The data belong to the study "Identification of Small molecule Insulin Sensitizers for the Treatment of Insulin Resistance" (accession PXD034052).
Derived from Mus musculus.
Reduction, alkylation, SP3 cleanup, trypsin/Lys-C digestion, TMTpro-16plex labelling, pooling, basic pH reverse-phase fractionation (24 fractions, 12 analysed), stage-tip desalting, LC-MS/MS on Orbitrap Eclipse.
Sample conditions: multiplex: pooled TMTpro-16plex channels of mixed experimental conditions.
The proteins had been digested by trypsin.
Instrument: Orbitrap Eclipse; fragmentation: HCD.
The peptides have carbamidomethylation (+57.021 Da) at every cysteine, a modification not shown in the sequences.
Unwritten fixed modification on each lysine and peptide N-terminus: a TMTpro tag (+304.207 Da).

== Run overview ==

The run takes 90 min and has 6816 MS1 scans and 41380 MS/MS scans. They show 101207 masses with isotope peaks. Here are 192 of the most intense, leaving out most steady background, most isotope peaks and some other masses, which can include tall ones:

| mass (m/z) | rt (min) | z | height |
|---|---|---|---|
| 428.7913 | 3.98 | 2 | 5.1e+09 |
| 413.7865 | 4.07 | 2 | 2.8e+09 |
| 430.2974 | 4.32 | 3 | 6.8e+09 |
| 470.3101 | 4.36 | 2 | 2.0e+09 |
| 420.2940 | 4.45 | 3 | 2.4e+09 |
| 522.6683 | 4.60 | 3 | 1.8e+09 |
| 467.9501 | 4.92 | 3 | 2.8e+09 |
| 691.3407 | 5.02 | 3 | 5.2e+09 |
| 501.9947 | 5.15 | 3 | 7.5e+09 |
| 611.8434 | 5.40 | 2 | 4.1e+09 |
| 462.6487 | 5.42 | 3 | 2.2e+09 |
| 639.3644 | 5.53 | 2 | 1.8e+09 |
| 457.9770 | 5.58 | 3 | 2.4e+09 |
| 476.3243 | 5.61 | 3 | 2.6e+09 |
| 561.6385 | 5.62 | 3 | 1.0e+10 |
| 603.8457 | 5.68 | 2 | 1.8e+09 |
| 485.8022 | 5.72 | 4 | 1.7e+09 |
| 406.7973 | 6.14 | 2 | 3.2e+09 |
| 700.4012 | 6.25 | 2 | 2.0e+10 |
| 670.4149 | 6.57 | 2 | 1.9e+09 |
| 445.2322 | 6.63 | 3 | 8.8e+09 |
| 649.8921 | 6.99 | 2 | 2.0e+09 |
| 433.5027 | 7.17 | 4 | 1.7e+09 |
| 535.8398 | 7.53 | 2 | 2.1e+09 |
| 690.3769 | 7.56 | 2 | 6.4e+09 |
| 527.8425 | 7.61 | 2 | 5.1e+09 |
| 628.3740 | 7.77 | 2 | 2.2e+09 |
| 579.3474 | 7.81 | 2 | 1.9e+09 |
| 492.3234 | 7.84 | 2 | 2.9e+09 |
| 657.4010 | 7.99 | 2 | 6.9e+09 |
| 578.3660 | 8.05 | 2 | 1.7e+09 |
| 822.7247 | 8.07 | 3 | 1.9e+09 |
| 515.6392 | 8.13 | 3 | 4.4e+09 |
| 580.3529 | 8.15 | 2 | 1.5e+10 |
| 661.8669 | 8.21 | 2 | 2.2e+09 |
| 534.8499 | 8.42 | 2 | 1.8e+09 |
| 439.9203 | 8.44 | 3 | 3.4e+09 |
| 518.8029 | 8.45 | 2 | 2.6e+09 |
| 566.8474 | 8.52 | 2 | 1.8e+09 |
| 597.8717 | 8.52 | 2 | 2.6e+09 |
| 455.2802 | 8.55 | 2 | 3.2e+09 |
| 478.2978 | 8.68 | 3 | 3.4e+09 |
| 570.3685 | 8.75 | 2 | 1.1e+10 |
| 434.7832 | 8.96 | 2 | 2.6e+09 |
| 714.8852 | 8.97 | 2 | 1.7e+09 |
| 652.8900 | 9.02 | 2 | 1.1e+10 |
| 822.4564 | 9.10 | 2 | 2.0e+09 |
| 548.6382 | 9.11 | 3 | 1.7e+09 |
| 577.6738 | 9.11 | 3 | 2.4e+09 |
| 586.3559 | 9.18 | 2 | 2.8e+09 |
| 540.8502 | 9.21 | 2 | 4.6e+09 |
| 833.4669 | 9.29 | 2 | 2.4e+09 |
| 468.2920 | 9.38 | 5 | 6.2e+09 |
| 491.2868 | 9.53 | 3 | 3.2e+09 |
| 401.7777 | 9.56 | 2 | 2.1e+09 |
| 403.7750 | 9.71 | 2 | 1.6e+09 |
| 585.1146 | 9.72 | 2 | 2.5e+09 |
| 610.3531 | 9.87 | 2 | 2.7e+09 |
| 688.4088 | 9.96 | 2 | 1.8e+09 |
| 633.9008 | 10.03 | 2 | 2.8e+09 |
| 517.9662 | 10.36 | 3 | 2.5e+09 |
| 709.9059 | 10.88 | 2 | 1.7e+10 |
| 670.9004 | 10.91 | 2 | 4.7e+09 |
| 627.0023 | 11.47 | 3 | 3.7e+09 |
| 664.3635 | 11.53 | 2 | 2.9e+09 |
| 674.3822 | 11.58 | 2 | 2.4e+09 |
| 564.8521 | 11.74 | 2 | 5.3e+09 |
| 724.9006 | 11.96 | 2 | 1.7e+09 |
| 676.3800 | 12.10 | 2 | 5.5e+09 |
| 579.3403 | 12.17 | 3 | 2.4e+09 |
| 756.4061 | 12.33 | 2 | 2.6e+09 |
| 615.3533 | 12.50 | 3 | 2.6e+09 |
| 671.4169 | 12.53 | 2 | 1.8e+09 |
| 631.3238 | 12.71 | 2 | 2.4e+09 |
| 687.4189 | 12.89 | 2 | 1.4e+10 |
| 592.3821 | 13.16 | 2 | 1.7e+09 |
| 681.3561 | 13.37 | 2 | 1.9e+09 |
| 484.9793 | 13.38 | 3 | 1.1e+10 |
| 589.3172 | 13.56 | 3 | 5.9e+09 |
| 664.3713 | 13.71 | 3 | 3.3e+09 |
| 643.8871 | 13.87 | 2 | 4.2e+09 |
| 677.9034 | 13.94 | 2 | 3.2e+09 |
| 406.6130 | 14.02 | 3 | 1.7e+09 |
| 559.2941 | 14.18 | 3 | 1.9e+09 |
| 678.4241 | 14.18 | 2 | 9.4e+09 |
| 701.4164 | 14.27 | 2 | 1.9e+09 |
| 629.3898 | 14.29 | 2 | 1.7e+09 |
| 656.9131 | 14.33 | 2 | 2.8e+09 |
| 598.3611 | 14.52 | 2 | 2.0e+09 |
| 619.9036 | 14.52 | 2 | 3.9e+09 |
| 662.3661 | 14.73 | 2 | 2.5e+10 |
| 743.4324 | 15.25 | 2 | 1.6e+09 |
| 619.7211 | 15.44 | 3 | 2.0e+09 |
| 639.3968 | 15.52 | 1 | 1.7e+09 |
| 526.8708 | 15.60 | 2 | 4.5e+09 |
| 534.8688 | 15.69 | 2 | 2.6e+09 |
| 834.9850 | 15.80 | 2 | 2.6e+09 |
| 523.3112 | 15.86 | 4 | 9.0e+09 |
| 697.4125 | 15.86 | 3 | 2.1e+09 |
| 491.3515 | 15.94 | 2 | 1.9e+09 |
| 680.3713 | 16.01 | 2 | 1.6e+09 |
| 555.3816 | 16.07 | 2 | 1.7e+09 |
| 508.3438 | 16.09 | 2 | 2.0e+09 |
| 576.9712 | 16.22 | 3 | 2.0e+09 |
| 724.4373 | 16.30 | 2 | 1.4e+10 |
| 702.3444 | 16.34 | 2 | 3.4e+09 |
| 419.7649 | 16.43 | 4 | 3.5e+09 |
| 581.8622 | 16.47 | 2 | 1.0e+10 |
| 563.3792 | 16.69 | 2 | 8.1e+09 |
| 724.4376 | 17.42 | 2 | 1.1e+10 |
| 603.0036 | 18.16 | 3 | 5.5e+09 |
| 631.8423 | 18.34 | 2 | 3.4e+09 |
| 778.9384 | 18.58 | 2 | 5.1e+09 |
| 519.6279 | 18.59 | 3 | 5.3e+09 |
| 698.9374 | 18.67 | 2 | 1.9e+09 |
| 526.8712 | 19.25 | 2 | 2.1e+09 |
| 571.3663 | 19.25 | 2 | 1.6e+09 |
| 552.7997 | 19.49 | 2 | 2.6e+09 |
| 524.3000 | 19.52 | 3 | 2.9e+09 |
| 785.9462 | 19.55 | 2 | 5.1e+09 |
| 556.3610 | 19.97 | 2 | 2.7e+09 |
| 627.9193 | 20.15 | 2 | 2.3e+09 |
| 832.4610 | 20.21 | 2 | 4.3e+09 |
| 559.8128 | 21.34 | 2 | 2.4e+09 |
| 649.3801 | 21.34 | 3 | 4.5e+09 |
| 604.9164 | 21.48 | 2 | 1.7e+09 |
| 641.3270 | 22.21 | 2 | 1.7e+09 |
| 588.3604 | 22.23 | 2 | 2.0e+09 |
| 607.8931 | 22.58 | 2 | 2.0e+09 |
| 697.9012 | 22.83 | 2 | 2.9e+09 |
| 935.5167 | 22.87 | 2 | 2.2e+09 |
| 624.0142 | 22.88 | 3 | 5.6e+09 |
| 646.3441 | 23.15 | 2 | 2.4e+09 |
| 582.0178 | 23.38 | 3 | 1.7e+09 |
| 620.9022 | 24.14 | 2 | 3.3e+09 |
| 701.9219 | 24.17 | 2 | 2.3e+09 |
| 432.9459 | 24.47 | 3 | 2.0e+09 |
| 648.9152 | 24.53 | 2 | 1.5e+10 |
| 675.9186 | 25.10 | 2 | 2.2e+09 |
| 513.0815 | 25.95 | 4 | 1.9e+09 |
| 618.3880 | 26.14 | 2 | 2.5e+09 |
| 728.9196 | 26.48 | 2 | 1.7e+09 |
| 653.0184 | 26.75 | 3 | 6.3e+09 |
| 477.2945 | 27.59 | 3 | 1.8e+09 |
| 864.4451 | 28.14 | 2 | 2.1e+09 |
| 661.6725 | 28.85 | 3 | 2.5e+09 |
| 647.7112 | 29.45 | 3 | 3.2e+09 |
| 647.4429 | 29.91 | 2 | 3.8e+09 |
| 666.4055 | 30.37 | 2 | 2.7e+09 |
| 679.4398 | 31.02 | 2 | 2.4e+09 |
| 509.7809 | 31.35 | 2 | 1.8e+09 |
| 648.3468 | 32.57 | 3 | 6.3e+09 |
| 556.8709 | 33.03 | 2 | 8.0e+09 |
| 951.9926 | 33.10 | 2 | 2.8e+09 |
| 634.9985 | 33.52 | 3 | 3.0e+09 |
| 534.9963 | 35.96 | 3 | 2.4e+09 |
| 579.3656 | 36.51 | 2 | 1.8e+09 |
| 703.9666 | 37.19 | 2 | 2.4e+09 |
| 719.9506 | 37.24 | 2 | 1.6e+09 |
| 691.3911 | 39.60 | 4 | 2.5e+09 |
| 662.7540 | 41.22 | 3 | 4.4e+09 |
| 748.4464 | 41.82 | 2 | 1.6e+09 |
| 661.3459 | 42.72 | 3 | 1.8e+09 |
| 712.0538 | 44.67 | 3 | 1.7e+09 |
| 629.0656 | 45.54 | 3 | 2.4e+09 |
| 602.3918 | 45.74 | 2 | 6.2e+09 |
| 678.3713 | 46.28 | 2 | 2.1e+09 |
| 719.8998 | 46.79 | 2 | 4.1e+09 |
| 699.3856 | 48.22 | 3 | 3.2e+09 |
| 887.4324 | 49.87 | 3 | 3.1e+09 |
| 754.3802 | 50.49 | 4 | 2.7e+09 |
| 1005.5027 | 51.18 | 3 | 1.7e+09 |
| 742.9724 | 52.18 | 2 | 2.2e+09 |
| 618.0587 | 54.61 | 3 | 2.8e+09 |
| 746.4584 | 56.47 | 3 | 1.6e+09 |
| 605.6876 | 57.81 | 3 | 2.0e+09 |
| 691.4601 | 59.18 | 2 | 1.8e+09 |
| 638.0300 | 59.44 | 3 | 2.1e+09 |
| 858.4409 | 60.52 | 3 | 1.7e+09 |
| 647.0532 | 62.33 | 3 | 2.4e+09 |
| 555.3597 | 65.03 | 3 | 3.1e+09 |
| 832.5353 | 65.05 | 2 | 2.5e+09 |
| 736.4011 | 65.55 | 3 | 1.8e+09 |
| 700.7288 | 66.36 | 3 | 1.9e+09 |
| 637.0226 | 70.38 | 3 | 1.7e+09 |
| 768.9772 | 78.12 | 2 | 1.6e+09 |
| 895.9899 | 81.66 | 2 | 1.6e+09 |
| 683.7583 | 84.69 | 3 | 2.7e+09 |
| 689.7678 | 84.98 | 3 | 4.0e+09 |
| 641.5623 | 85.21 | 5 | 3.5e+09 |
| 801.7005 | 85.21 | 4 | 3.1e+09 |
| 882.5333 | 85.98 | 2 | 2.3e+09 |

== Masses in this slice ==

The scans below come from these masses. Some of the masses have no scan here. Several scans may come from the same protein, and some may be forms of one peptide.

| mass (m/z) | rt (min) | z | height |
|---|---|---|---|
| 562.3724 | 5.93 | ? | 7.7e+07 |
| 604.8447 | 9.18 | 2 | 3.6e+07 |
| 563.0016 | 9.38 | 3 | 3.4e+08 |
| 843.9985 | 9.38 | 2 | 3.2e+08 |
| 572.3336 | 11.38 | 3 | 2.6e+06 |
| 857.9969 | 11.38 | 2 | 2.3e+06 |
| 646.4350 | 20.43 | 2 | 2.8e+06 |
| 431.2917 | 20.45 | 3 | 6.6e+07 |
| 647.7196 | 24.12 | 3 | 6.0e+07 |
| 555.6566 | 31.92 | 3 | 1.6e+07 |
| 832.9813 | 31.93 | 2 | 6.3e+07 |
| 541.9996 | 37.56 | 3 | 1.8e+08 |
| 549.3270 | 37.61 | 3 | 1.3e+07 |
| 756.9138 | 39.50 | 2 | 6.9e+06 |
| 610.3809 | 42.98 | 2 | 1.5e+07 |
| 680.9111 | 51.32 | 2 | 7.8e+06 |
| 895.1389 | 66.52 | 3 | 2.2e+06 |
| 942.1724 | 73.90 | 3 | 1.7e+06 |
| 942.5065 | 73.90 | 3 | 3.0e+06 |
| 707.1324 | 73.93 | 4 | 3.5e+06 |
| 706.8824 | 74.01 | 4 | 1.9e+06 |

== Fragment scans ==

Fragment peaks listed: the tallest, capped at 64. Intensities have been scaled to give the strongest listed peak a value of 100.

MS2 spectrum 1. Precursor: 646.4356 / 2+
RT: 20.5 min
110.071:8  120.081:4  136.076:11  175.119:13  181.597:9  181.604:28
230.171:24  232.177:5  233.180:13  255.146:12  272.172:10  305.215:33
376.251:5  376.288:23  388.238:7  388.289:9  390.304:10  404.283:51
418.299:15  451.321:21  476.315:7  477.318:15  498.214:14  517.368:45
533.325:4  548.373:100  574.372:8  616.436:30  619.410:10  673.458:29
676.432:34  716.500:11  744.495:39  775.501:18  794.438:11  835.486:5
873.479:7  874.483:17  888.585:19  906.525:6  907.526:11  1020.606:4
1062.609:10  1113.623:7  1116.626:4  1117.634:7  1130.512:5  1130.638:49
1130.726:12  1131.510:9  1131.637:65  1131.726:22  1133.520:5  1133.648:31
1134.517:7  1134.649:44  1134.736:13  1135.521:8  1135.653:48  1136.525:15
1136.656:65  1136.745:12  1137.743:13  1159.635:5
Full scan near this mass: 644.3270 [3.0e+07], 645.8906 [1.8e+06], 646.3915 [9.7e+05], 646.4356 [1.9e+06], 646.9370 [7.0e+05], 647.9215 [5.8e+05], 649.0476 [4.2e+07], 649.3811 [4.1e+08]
Assignments: {"451.321": "y1 +K", "548.373": "y2 +P", "619.410": "y3 +A", "676.432": "y4 +G", "775.501": "y5 +V", "888.585": "y6 +L", "404.283": "b1 +V", "517.368": "b2 +L", "616.436": "b3 +V", "673.458": "b4 +G", "744.495": "b5 +A", "376.288": "a1", "716.500": "a5", "305.215": "whole tag"}
Possible identities:
- VLVGAPK [99%]
Source protein: Integrin alpha-5 (Itga5, P11688) (or a close relative)

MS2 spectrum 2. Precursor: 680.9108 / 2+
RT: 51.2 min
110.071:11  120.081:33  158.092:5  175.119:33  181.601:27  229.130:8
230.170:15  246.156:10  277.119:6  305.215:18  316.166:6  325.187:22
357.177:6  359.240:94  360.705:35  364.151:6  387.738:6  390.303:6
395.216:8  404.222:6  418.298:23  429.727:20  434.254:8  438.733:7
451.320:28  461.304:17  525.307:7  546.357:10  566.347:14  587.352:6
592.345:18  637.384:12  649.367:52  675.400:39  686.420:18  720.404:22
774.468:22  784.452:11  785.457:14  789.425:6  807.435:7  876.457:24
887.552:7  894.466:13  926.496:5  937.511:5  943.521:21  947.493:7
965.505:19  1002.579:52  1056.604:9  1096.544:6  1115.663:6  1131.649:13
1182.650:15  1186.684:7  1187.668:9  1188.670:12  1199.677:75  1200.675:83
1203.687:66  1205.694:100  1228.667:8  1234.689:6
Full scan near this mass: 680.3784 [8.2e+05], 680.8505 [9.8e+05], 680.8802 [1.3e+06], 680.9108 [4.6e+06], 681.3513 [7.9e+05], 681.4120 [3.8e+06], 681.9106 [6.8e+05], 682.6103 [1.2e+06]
Assignments: {"175.119": "y1 +R", "246.156": "y2 +A", "359.240": "y3 +I", "587.352": "y5 +LD", "686.420": "y6 +V", "943.521": "y8 +QE", "418.298": "b1 +L", "546.357": "b2 +Q", "675.400": "b3 +E", "774.468": "b4 +V", "887.552": "b5 +L", "1002.579": "b6 +D", "1115.663": "b7 +I", "158.092": "y1-NH3", "229.130": "y2-NH3", "926.496": "y8-NH3", "390.303": "a1", "357.177": "QEV internal", "305.215": "whole tag"}
Possible identities:
- LQEVLDIAR [99%]
Source protein: Inositol hexakisphosphate and diphosphoinositol-pentakisphosphate kinase 2 (Ppip5k2, Q6ZQB6)

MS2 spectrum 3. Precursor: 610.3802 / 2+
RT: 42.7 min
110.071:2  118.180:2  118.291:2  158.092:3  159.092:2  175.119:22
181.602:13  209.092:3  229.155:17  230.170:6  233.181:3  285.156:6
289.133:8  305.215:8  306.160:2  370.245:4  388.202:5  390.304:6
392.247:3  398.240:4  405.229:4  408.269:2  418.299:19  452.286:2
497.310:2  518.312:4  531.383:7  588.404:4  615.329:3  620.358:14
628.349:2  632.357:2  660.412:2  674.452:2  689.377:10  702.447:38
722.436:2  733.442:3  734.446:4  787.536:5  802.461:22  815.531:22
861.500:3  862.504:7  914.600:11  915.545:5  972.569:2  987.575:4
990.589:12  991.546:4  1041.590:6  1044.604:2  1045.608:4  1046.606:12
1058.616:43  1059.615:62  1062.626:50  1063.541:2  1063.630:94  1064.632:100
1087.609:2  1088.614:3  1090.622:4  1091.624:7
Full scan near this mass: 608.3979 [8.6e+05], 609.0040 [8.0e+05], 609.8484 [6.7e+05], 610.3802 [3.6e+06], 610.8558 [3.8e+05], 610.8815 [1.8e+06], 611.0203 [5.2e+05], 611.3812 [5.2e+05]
Assignments: {"175.119": "y1 +R", "306.160": "y2 +M", "405.229": "y3 +V", "518.312": "y4 +I", "632.357": "y5 +N", "689.377": "y6 +G", "802.461": "y7 +L", "418.299": "b1 +I", "531.383": "b2 +L", "588.404": "b3 +G", "702.447": "b4 +N", "815.531": "b5 +I", "914.600": "b6 +V", "158.092": "y1-NH3", "289.133": "y2-NH3", "388.202": "y3-NH3", "615.329": "y5-NH3", "390.304": "a1", "674.452": "a4", "787.536": "a5", "285.156": "LGN internal", "398.240": "LGNI internal", "305.215": "whole tag"}
Possible identities:
- ILGNIVMR [99%]
Source protein: Inositol hexakisphosphate and diphosphoinositol-pentakisphosphate kinase 2 (Ppip5k2, Q6ZQB6)

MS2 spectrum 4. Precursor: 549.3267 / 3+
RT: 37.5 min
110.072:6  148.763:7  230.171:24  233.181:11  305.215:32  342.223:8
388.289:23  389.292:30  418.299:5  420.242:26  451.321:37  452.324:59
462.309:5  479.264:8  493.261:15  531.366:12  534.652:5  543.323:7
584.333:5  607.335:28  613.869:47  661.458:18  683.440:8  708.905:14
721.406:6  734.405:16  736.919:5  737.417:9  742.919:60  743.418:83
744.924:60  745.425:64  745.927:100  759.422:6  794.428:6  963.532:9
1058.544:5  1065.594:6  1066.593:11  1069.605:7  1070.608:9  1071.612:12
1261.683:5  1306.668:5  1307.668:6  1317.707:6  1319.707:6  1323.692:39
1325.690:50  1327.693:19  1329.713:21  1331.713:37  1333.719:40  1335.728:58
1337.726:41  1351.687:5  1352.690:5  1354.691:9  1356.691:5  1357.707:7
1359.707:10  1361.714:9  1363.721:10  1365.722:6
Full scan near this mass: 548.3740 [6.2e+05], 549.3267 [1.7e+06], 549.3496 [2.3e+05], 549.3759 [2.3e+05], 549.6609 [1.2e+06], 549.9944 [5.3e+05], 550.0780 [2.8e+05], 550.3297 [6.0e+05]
Assignments: no ion series assigned
Possible identities: not identified

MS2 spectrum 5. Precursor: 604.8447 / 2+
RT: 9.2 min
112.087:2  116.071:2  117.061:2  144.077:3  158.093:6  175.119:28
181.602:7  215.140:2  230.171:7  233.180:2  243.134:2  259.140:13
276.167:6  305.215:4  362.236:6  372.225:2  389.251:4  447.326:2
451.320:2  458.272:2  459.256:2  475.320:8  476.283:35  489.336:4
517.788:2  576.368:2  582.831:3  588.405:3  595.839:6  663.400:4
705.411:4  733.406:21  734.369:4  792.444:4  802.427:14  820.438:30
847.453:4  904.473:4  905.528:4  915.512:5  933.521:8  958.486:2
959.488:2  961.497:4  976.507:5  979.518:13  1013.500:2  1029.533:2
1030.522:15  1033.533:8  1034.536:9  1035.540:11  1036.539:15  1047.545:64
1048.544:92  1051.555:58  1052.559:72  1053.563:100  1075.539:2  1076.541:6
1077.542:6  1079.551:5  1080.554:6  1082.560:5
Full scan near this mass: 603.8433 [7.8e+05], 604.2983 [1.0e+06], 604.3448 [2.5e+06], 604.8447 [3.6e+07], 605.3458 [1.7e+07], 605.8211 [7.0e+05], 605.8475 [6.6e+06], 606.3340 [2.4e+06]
Assignments: {"175.119": "y1 +R", "276.167": "y2 +T", "389.251": "y3 +I", "476.283": "y4 +S", "734.369": "y6 +EE", "847.453": "y7 +L", "362.236": "b1 +G", "475.320": "b2 +L", "733.406": "b4 +EE", "820.438": "b5 +S", "933.521": "b6 +I", "158.093": "y1-NH3", "259.140": "y2-NH3", "372.225": "y3-NH3", "458.272": "y4-H2O", "459.256": "y4-NH3", "802.427": "b5-H2O", "915.512": "b6-H2O", "447.326": "a2", "576.368": "a3", "705.411": "a4", "792.444": "a5", "905.528": "a6", "595.839": "parent-H2O 2+", "112.087": "R-NH3 immonium", "305.215": "whole tag"}
Possible identities:
- GLEESITR [90%]
Source protein: Paralemmin-1 (Palm, Q9Z0P4)

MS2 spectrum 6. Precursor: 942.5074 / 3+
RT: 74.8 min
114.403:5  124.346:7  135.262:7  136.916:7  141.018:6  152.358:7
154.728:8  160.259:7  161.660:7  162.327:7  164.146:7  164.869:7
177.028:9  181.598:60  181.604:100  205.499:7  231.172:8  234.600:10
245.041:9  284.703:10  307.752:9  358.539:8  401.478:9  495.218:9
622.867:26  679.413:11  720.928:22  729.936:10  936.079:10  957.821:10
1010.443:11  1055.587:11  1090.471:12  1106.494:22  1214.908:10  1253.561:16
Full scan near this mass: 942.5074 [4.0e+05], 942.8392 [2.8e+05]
Assignments: {"1106.494": "y9", "1253.561": "y10 +F", "622.867": "b10 2+", "679.413": "b11 2+ +L", "729.936": "b12 2+ +T", "720.928": "b12-H2O 2+"}
Possible identities:
- GRPIISASASLTIFPSMFNPEER isolated at M+1 [60%]
Source protein: Integrin alpha-5 (Itga5, P11688), if the peptide is right

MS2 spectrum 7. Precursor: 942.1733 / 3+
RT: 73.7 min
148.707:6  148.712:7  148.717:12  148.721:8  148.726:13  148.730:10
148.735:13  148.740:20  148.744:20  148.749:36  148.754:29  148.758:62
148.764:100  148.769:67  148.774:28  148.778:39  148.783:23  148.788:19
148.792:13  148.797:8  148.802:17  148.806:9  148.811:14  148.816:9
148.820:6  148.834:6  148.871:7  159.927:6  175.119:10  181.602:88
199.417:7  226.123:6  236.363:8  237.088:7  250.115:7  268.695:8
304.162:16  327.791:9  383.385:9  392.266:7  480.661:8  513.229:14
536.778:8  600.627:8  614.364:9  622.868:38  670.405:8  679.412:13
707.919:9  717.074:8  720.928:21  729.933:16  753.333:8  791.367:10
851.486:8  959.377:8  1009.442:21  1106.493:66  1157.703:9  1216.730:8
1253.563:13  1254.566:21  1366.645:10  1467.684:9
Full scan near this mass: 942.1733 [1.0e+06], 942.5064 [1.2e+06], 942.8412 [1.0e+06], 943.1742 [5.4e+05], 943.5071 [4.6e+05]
Assignments: {"175.119": "y1 +R", "304.162": "y2 +E", "791.367": "y6", "1009.442": "y8 +SM", "1106.493": "y9 +P", "1253.563": "y10 +F", "1366.645": "y11 +I", "1467.684": "y12 +T", "1157.703": "b9", "622.868": "b10 2+ +S", "679.412": "b11 2+ +L", "729.933": "b12 2+ +T", "513.229": "y4-NH3", "670.405": "b11-H2O 2+", "720.928": "b12-H2O 2+"}
Possible identities:
- GRPIISASASLTIFPSMFNPEER [90%]
Source protein: Integrin alpha-5 (Itga5, P11688)

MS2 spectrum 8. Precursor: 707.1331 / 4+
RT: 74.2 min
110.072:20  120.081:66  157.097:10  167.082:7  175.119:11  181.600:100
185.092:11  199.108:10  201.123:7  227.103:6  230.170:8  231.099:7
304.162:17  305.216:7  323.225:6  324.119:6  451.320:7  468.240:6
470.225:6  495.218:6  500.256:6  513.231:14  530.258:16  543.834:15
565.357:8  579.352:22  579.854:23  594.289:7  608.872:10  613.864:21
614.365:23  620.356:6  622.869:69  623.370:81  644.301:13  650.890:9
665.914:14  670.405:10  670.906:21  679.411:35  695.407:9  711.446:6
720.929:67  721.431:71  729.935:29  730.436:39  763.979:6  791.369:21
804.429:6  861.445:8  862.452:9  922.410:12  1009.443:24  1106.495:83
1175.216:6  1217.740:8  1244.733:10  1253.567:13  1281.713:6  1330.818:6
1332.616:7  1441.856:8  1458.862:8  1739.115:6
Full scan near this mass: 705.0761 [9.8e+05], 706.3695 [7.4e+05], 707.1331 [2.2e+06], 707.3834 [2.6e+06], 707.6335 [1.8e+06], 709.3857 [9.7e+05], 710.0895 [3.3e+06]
Assignments: {"175.119": "y1 +R", "304.162": "y2 +E", "530.258": "y4 +PE", "644.301": "y5 +N", "791.369": "y6 +F", "922.410": "y7 +M", "1009.443": "y8 +S", "1106.495": "y9 +P", "1253.567": "y10 +F", "543.834": "b8 2+", "579.352": "b9 2+ +A", "1244.733": "b10 +S", "622.869": "b10 2+", "679.411": "b11 2+ +L", "1458.862": "b12 +T", "729.935": "b12 2+", "513.231": "y4-NH3", "711.446": "b4-NH3", "613.864": "b10-H2O 2+", "670.405": "b11-H2O 2+", "720.929": "b12-H2O 2+", "157.097": "PS-CO internal", "167.082": "PS-H2O internal", "185.092": "PS internal", "199.108": "PE-CO internal", "201.123": "IS internal", "227.103": "PE internal", "120.081": "F immonium", "305.216": "whole tag", "579.854": "b9 2+ isotope", "614.365": "b10-H2O 2+ isotope", "623.370": "b10 2+ isotope", "670.906": "b11-H2O 2+ isotope", "721.431": "b12-H2O 2+ isotope", "730.436": "b12 2+ isotope"}
Possible identities:
- GRPIISASASLTIFPSMFNPEER isolated at M+1 [99%]
Source protein: Integrin alpha-5 (Itga5, P11688)

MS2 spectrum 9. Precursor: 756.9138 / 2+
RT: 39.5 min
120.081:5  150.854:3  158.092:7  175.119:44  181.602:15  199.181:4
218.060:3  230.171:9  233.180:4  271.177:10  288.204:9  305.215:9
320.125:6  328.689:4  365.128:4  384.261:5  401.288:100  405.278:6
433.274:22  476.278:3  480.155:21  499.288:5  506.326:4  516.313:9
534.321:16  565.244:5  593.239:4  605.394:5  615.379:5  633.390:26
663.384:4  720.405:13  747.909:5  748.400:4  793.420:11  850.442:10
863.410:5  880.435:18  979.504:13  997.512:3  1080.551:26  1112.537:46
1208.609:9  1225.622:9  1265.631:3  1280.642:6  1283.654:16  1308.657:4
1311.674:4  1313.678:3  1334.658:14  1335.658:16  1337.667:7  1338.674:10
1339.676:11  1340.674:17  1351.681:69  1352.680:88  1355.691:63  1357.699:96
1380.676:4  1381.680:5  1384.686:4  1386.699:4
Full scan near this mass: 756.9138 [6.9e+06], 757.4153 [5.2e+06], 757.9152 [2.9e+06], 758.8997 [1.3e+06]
Assignments: {"175.119": "y1 +R", "288.204": "y2 +L", "401.288": "y3 +L", "516.313": "y4 +D", "663.384": "y5 +F", "720.405": "y6 +G", "880.435": "y7 +C", "979.504": "y8 +V", "1080.551": "y9 +T", "433.274": "b1 +Q", "534.321": "b2 +T", "633.390": "b3 +V", "793.420": "b4 +C", "850.442": "b5 +G", "997.512": "b6 +F", "1112.537": "b7 +D", "1225.622": "b8 +L", "158.092": "y1-NH3", "271.177": "y2-NH3", "384.261": "y3-NH3", "499.288": "y4-NH3", "863.410": "y7-NH3", "615.379": "b3-H2O", "405.278": "a1", "506.326": "a2", "605.394": "a3", "747.909": "parent-H2O 2+", "748.400": "parent-NH3 2+", "218.060": "CG internal", "320.125": "GFD internal", "365.128": "CGF internal", "480.155": "CGFD internal", "120.081": "F immonium", "305.215": "whole tag"}
Possible identities:
- QTVCGFDLLR [99%]
Source protein: Inositol hexakisphosphate and diphosphoinositol-pentakisphosphate kinase 2 (Ppip5k2, Q6ZQB6) (or a close relative)

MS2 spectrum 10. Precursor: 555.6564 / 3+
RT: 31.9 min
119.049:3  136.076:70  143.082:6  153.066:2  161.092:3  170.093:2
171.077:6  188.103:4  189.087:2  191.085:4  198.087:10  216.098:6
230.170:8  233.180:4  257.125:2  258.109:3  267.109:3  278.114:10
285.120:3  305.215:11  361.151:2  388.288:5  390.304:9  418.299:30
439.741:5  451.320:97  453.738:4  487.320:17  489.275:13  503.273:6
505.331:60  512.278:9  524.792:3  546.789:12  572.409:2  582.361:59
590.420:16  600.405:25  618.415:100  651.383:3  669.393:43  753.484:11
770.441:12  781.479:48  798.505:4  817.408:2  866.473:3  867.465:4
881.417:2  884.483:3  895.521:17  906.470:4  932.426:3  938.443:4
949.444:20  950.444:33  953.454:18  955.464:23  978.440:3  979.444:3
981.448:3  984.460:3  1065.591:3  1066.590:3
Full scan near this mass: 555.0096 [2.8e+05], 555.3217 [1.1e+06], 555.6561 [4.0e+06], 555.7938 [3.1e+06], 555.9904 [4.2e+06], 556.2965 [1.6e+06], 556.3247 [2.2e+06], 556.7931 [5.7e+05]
Assignments: {"451.320": "y1 +K", "582.361": "y2 +M", "669.393": "y3 +S", "770.441": "y4 +T", "884.483": "y5 +N", "418.299": "b1 +I", "505.331": "b2 +S", "618.415": "b3 +L", "781.479": "b4 +Y", "895.521": "b5 +N", "651.383": "y3-H2O", "866.473": "y5-H2O", "867.465": "y5-NH3", "487.320": "b2-H2O", "600.405": "b3-H2O", "1065.591": "b7-H2O", "390.304": "a1", "590.420": "a3", "753.484": "a4", "161.092": "TS-CO internal", "171.077": "TS-H2O internal", "188.103": "NT-CO internal", "189.087": "TS internal", "198.087": "NT-H2O internal", "216.098": "NT internal", "278.114": "YN internal", "136.076": "Y immonium", "305.215": "whole tag", "1066.590": "b7-H2O isotope"}
Possible identities:
- ISLYNTSMK [99%]
Source protein: ER lumen protein-retaining receptor 2 (Kdelr2, Q9CQM2)

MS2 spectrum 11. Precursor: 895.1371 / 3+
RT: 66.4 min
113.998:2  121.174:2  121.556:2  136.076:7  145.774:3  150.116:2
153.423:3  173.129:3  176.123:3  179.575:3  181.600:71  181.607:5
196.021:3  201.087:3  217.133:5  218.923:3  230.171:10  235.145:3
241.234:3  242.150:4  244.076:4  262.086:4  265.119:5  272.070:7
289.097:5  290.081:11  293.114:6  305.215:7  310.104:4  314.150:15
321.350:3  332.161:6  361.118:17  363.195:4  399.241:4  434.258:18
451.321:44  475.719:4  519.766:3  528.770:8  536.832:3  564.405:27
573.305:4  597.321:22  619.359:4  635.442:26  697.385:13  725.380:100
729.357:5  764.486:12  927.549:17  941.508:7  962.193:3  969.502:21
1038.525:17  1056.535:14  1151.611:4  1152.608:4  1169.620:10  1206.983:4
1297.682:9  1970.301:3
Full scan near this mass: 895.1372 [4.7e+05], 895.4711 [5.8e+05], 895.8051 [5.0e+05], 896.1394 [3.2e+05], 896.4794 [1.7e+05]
Assignments: {"451.321": "y1 +K", "564.405": "y2 +L", "635.442": "y3 +A", "764.486": "y4 +E", "927.549": "y5 +Y", "434.258": "b1 +E", "597.321": "b2 +Y", "725.380": "b3 +Q", "969.502": "b5 +PF", "1056.535": "b6 +S", "1169.620": "b7 +L", "1297.682": "b8 +Q", "1038.525": "b6-H2O", "1151.611": "b7-H2O", "697.385": "a3", "941.508": "a5", "201.087": "EA internal", "242.150": "LQ internal", "262.086": "CE-CO internal", "265.119": "YE-CO internal", "272.070": "CE-H2O internal", "289.097": "QC internal", "290.081": "CE internal", "293.114": "YE internal", "314.150": "PFS-H2O internal", "332.161": "PFS internal", "361.118": "CEA internal", "573.305": "PFSLQ internal", "136.076": "Y immonium", "305.215": "whole tag", "1152.608": "b7-H2O isotope"}
Possible identities:
- EYQPFSLQCEAVYEALK [99%]
Source protein: Integrin alpha-5 (Itga5, P11688)

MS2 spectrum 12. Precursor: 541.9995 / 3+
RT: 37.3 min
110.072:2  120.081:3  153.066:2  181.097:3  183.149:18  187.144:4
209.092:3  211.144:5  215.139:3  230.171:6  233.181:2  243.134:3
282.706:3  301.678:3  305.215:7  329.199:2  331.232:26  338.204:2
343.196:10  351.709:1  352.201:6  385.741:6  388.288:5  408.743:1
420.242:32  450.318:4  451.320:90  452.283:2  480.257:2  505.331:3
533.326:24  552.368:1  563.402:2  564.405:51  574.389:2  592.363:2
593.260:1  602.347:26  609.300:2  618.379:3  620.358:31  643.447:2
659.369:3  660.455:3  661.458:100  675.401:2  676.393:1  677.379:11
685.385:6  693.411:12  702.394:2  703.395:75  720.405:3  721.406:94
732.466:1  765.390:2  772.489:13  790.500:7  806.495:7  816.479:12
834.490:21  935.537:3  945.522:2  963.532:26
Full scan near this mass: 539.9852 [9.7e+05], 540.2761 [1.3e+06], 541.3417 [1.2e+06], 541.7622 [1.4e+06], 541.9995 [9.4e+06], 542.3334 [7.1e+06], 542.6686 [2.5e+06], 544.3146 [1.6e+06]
Assignments: {"451.320": "y1 +K", "564.405": "y2 +L", "282.706": "y2 2+", "661.458": "y3 +P", "331.232": "y3 2+", "790.500": "y4 +E", "420.242": "b1 +D", "533.326": "b2 +I", "620.358": "b3 +S", "721.406": "b4 +T", "834.490": "b5 +L", "963.532": "b6 +E", "643.447": "y3-H2O", "772.489": "y4-H2O", "602.347": "b3-H2O", "703.395": "b4-H2O", "816.479": "b5-H2O", "945.522": "b6-H2O", "505.331": "a2", "592.363": "a3", "693.411": "a4", "806.495": "a5", "935.537": "a6", "183.149": "PL-CO internal", "187.144": "TL-CO internal", "211.144": "PL internal", "215.139": "TL internal", "243.134": "LE internal", "305.215": "whole tag"}
Possible identities:
- DISTLEPLK [85%]
- DLSTIEPLK [15%]
These differ only by I and L, which have the same mass.
Source protein: Acidic leucine-rich nuclear phosphoprotein 32 family member B (Anp32b, Q9EST5) (or a close relative)

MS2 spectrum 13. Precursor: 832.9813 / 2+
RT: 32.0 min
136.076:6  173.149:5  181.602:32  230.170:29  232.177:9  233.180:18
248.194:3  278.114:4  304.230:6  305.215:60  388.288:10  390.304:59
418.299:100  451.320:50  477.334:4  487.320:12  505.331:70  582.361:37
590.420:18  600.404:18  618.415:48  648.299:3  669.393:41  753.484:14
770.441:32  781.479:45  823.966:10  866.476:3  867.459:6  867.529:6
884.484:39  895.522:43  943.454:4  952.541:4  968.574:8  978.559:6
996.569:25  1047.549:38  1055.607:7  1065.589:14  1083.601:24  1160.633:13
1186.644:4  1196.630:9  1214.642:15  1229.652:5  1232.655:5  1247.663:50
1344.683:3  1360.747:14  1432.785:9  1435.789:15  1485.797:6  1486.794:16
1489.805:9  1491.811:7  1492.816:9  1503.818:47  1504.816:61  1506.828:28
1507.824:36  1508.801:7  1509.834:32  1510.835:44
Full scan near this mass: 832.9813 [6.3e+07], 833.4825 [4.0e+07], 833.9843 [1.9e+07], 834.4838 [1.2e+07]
The same neutral mass as scan 10, at another charge and at about the same time. Shared peaks include scan 10's b3, b4, b5, y1, y2, y3, y4 and y5.
Assignments: {"451.320": "y1 +K", "582.361": "y2 +M", "669.393": "y3 +S", "770.441": "y4 +T", "884.484": "y5 +N", "1047.549": "y6 +Y", "1160.633": "y7 +L", "1247.663": "y8 +S", "418.299": "b1 +I", "505.331": "b2 +S", "618.415": "b3 +L", "781.479": "b4 +Y", "895.522": "b5 +N", "996.569": "b6 +T", "1083.601": "b7 +S", "1214.642": "b8 +M", "866.476": "y5-H2O", "867.459": "y5-NH3", "1229.652": "y8-H2O", "487.320": "b2-H2O", "600.404": "b3-H2O", "978.559": "b6-H2O", "1065.589": "b7-H2O", "1196.630": "b8-H2O", "390.304": "a1", "477.334": "a2", "590.420": "a3", "753.484": "a4", "867.529": "a5", "968.574": "a6", "1055.607": "a7", "1186.644": "a8", "278.114": "YN internal", "136.076": "Y immonium", "305.215": "whole tag"}
Possible identities:
- ISLYNTSMK [99%]
Source protein: ER lumen protein-retaining receptor 2 (Kdelr2, Q9CQM2)

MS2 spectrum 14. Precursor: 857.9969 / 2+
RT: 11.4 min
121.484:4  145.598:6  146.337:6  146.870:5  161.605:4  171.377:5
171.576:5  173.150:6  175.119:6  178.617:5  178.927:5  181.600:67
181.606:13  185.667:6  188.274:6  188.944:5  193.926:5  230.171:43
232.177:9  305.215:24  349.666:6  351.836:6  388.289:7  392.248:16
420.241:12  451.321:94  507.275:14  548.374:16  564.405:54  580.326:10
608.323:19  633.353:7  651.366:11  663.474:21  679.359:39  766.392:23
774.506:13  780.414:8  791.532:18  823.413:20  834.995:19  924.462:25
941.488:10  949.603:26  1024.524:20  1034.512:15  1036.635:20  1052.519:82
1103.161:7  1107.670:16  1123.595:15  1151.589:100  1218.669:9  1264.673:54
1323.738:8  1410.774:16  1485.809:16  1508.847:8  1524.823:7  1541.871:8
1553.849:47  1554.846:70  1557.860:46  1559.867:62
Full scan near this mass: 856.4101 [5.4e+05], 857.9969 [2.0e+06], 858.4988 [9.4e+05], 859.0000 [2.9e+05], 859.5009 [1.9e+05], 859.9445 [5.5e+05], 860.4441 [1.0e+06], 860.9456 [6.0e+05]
Assignments: {"451.321": "y1 +K", "564.405": "y2 +L", "663.474": "y3 +V", "791.532": "y4 +Q", "949.603": "y6 +GT", "1036.635": "y7 +S", "1107.670": "y8 +A", "1323.738": "y10 +S(+27.99)T", "392.248": "b1 +S", "507.275": "b2 +S(+27.99)", "608.323": "b3 +T", "679.359": "b4 +A", "766.392": "b5 +S", "823.413": "b6 +G", "924.462": "b7 +T", "1052.519": "b8 +Q", "1151.589": "b9 +V", "1264.673": "b10 +L", "774.506": "y4-NH3", "1034.512": "b8-H2O", "580.326": "a3", "651.366": "a4", "1024.524": "a8", "1123.595": "a9", "305.215": "whole tag"}
Possible identities:
- SS(+27.99)TASGTQVLK [85%]
- S(+27.99)STASGTQVLK [5%]
Positional isomers that this scan does not fully resolve.
Source protein: Integrin alpha-5 (Itga5, P11688)

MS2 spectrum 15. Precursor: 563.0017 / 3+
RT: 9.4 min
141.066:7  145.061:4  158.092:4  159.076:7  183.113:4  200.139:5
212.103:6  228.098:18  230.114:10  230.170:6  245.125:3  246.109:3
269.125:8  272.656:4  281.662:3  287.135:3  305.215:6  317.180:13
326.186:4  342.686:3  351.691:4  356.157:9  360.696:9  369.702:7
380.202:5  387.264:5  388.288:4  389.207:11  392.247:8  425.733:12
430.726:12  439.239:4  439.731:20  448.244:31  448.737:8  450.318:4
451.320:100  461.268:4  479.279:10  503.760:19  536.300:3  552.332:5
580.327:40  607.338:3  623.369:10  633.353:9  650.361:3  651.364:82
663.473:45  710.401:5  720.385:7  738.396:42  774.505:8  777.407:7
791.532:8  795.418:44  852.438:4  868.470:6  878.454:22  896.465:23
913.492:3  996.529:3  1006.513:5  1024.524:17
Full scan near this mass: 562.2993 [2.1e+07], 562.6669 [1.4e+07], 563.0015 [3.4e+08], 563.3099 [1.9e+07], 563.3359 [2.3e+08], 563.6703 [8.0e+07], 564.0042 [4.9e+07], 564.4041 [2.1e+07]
Against scan 14, this peptide measures about 28.00 Da lighter. Recurring here: that scan's b1, y1, y3 and y4. Moved by the same mass: that scan's b2 to 479.279, b3 to 580.327, b4 to 651.364, b5 to 738.396, b6 to 795.418.
Assignments: {"451.320": "y1 +K", "663.473": "y3 +VL", "791.532": "y4 +Q", "392.247": "b1 +S", "479.279": "b2 +S", "580.327": "b3 +T", "651.364": "b4 +A", "738.396": "b5 +S", "795.418": "b6 +G", "896.465": "b7 +T", "1024.524": "b8 +Q", "774.505": "y4-NH3", "461.268": "b2-H2O", "633.353": "b4-H2O", "720.385": "b5-H2O", "777.407": "b6-H2O", "878.454": "b7-H2O", "1006.513": "b8-H2O", "552.332": "a3", "623.369": "a4", "710.401": "a5", "868.470": "a7", "996.529": "a8", "141.066": "AS-H2O internal", "145.061": "SG internal", "159.076": "AS internal", "212.103": "TQ-H2O internal", "228.098": "SGT-H2O internal", "230.114": "TQ internal", "246.109": "SGT internal", "269.125": "GTQ-H2O internal", "287.135": "GTQ internal", "305.215": "whole tag"}
Possible identities:
- SSTASGTQVLK [99%]
Source protein: Integrin alpha-5 (Itga5, P11688)

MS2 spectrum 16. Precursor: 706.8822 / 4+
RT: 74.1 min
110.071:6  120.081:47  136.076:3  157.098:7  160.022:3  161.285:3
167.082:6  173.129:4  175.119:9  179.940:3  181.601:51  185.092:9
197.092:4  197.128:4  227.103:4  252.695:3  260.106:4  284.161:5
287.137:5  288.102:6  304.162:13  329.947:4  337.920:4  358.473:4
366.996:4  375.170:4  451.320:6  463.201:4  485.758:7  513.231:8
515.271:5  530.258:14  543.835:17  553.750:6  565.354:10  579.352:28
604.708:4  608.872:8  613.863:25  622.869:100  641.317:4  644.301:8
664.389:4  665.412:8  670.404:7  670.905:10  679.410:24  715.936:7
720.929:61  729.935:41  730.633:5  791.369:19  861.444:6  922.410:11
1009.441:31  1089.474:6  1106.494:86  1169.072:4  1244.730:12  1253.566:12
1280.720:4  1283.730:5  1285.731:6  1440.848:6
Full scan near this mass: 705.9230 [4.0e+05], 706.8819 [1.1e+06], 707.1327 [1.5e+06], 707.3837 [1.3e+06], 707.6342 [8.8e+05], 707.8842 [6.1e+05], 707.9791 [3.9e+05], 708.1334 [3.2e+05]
Same neutral mass as scan 7, in a different charge state and at about the same time. Shared peaks include that scan's b11 2+, b12 2+, y1, y2, y6, y8, y9 and y10.
Assignments: {"175.119": "y1 +R", "304.162": "y2 +E", "530.258": "y4 +PE", "644.301": "y5 +N", "791.369": "y6 +F", "922.410": "y7 +M", "1009.441": "y8 +S", "1106.494": "y9 +P", "553.750": "y9 2+", "1253.566": "y10 +F", "543.835": "b8 2+", "579.352": "b9 2+ +A", "1244.730": "b10 +S", "622.869": "b10 2+", "679.410": "b11 2+ +L", "729.935": "b12 2+ +T", "287.137": "y2-NH3", "513.231": "y4-NH3", "1089.474": "y9-NH3", "613.863": "b10-H2O 2+", "670.404": "b11-H2O 2+", "1440.848": "b12-H2O", "720.929": "b12-H2O 2+", "157.098": "PS-CO internal", "167.082": "PS-H2O internal", "185.092": "PS internal", "227.103": "PE internal", "463.201": "FPSM internal", "120.081": "F immonium", "670.905": "b11-H2O 2+ isotope"}
Possible identities:
- GRPIISASASLTIFPSMFNPEER [99%]
Source protein: Integrin alpha-5 (Itga5, P11688)

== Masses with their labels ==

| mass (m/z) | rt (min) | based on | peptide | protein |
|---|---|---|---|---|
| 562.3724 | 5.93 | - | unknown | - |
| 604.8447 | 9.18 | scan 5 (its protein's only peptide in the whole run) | GLEESITR | Palm (rests on one peptide) |
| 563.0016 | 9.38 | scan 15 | SSTASGTQVLK | Itga5 |
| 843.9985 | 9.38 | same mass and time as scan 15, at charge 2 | SSTASGTQVLK | Itga5 |
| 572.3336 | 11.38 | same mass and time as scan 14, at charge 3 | SS(+27.99)TASGTQVLK (site uncertain) | Itga5 |
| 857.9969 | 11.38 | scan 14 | SS(+27.99)TASGTQVLK (site uncertain) | Itga5 |
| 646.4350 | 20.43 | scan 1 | VLVGAPK | Itga5 (or a close relative) |
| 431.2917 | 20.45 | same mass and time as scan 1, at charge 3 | VLVGAPK | Itga5 (or a close relative) |
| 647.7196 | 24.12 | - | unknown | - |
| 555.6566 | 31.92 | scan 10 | ISLYNTSMK | Kdelr2 |
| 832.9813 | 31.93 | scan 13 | ISLYNTSMK | Kdelr2 |
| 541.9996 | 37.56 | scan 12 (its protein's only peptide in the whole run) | DISTLEPLK | Anp32b (or a close relative) (rests on one peptide) |
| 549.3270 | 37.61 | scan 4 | unknown | - |
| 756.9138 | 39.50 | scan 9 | QTVCGFDLLR | Ppip5k2 (or a close relative) |
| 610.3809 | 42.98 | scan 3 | ILGNIVMR | Ppip5k2 |
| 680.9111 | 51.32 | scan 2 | LQEVLDIAR | Ppip5k2 |
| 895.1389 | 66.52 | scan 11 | EYQPFSLQCEAVYEALK | Itga5 |
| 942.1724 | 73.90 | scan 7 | GRPIISASASLTIFPSMFNPEER | Itga5 |
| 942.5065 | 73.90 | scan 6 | GRPIISASASLTIFPSMFNPEER isolated at M+1 (uncertain) | Itga5, if the peptide is right |
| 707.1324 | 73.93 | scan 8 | GRPIISASASLTIFPSMFNPEER isolated at M+1 | Itga5 |
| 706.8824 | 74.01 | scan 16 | GRPIISASASLTIFPSMFNPEER | Itga5 |

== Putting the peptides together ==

- Scans 1, 7, 8, 11, 14, 15 and 16: 4 peptides of Integrin alpha-5 (Itga5, P11688). These scans cover residues 79-85, 492-514, 904-914 and 953-969 of its 1053 residues. 1 of the peptides could also come from a close relative. Scan 6 may belong here too.
- Scans 2, 3 and 9: 3 peptides of Inositol hexakisphosphate and diphosphoinositol-pentakisphosphate kinase 2 (Ppip5k2, Q6ZQB6). These scans cover residues 309-318, 347-354 and 436-444 of its 1129 residues. 1 of the peptides could also come from a close relative.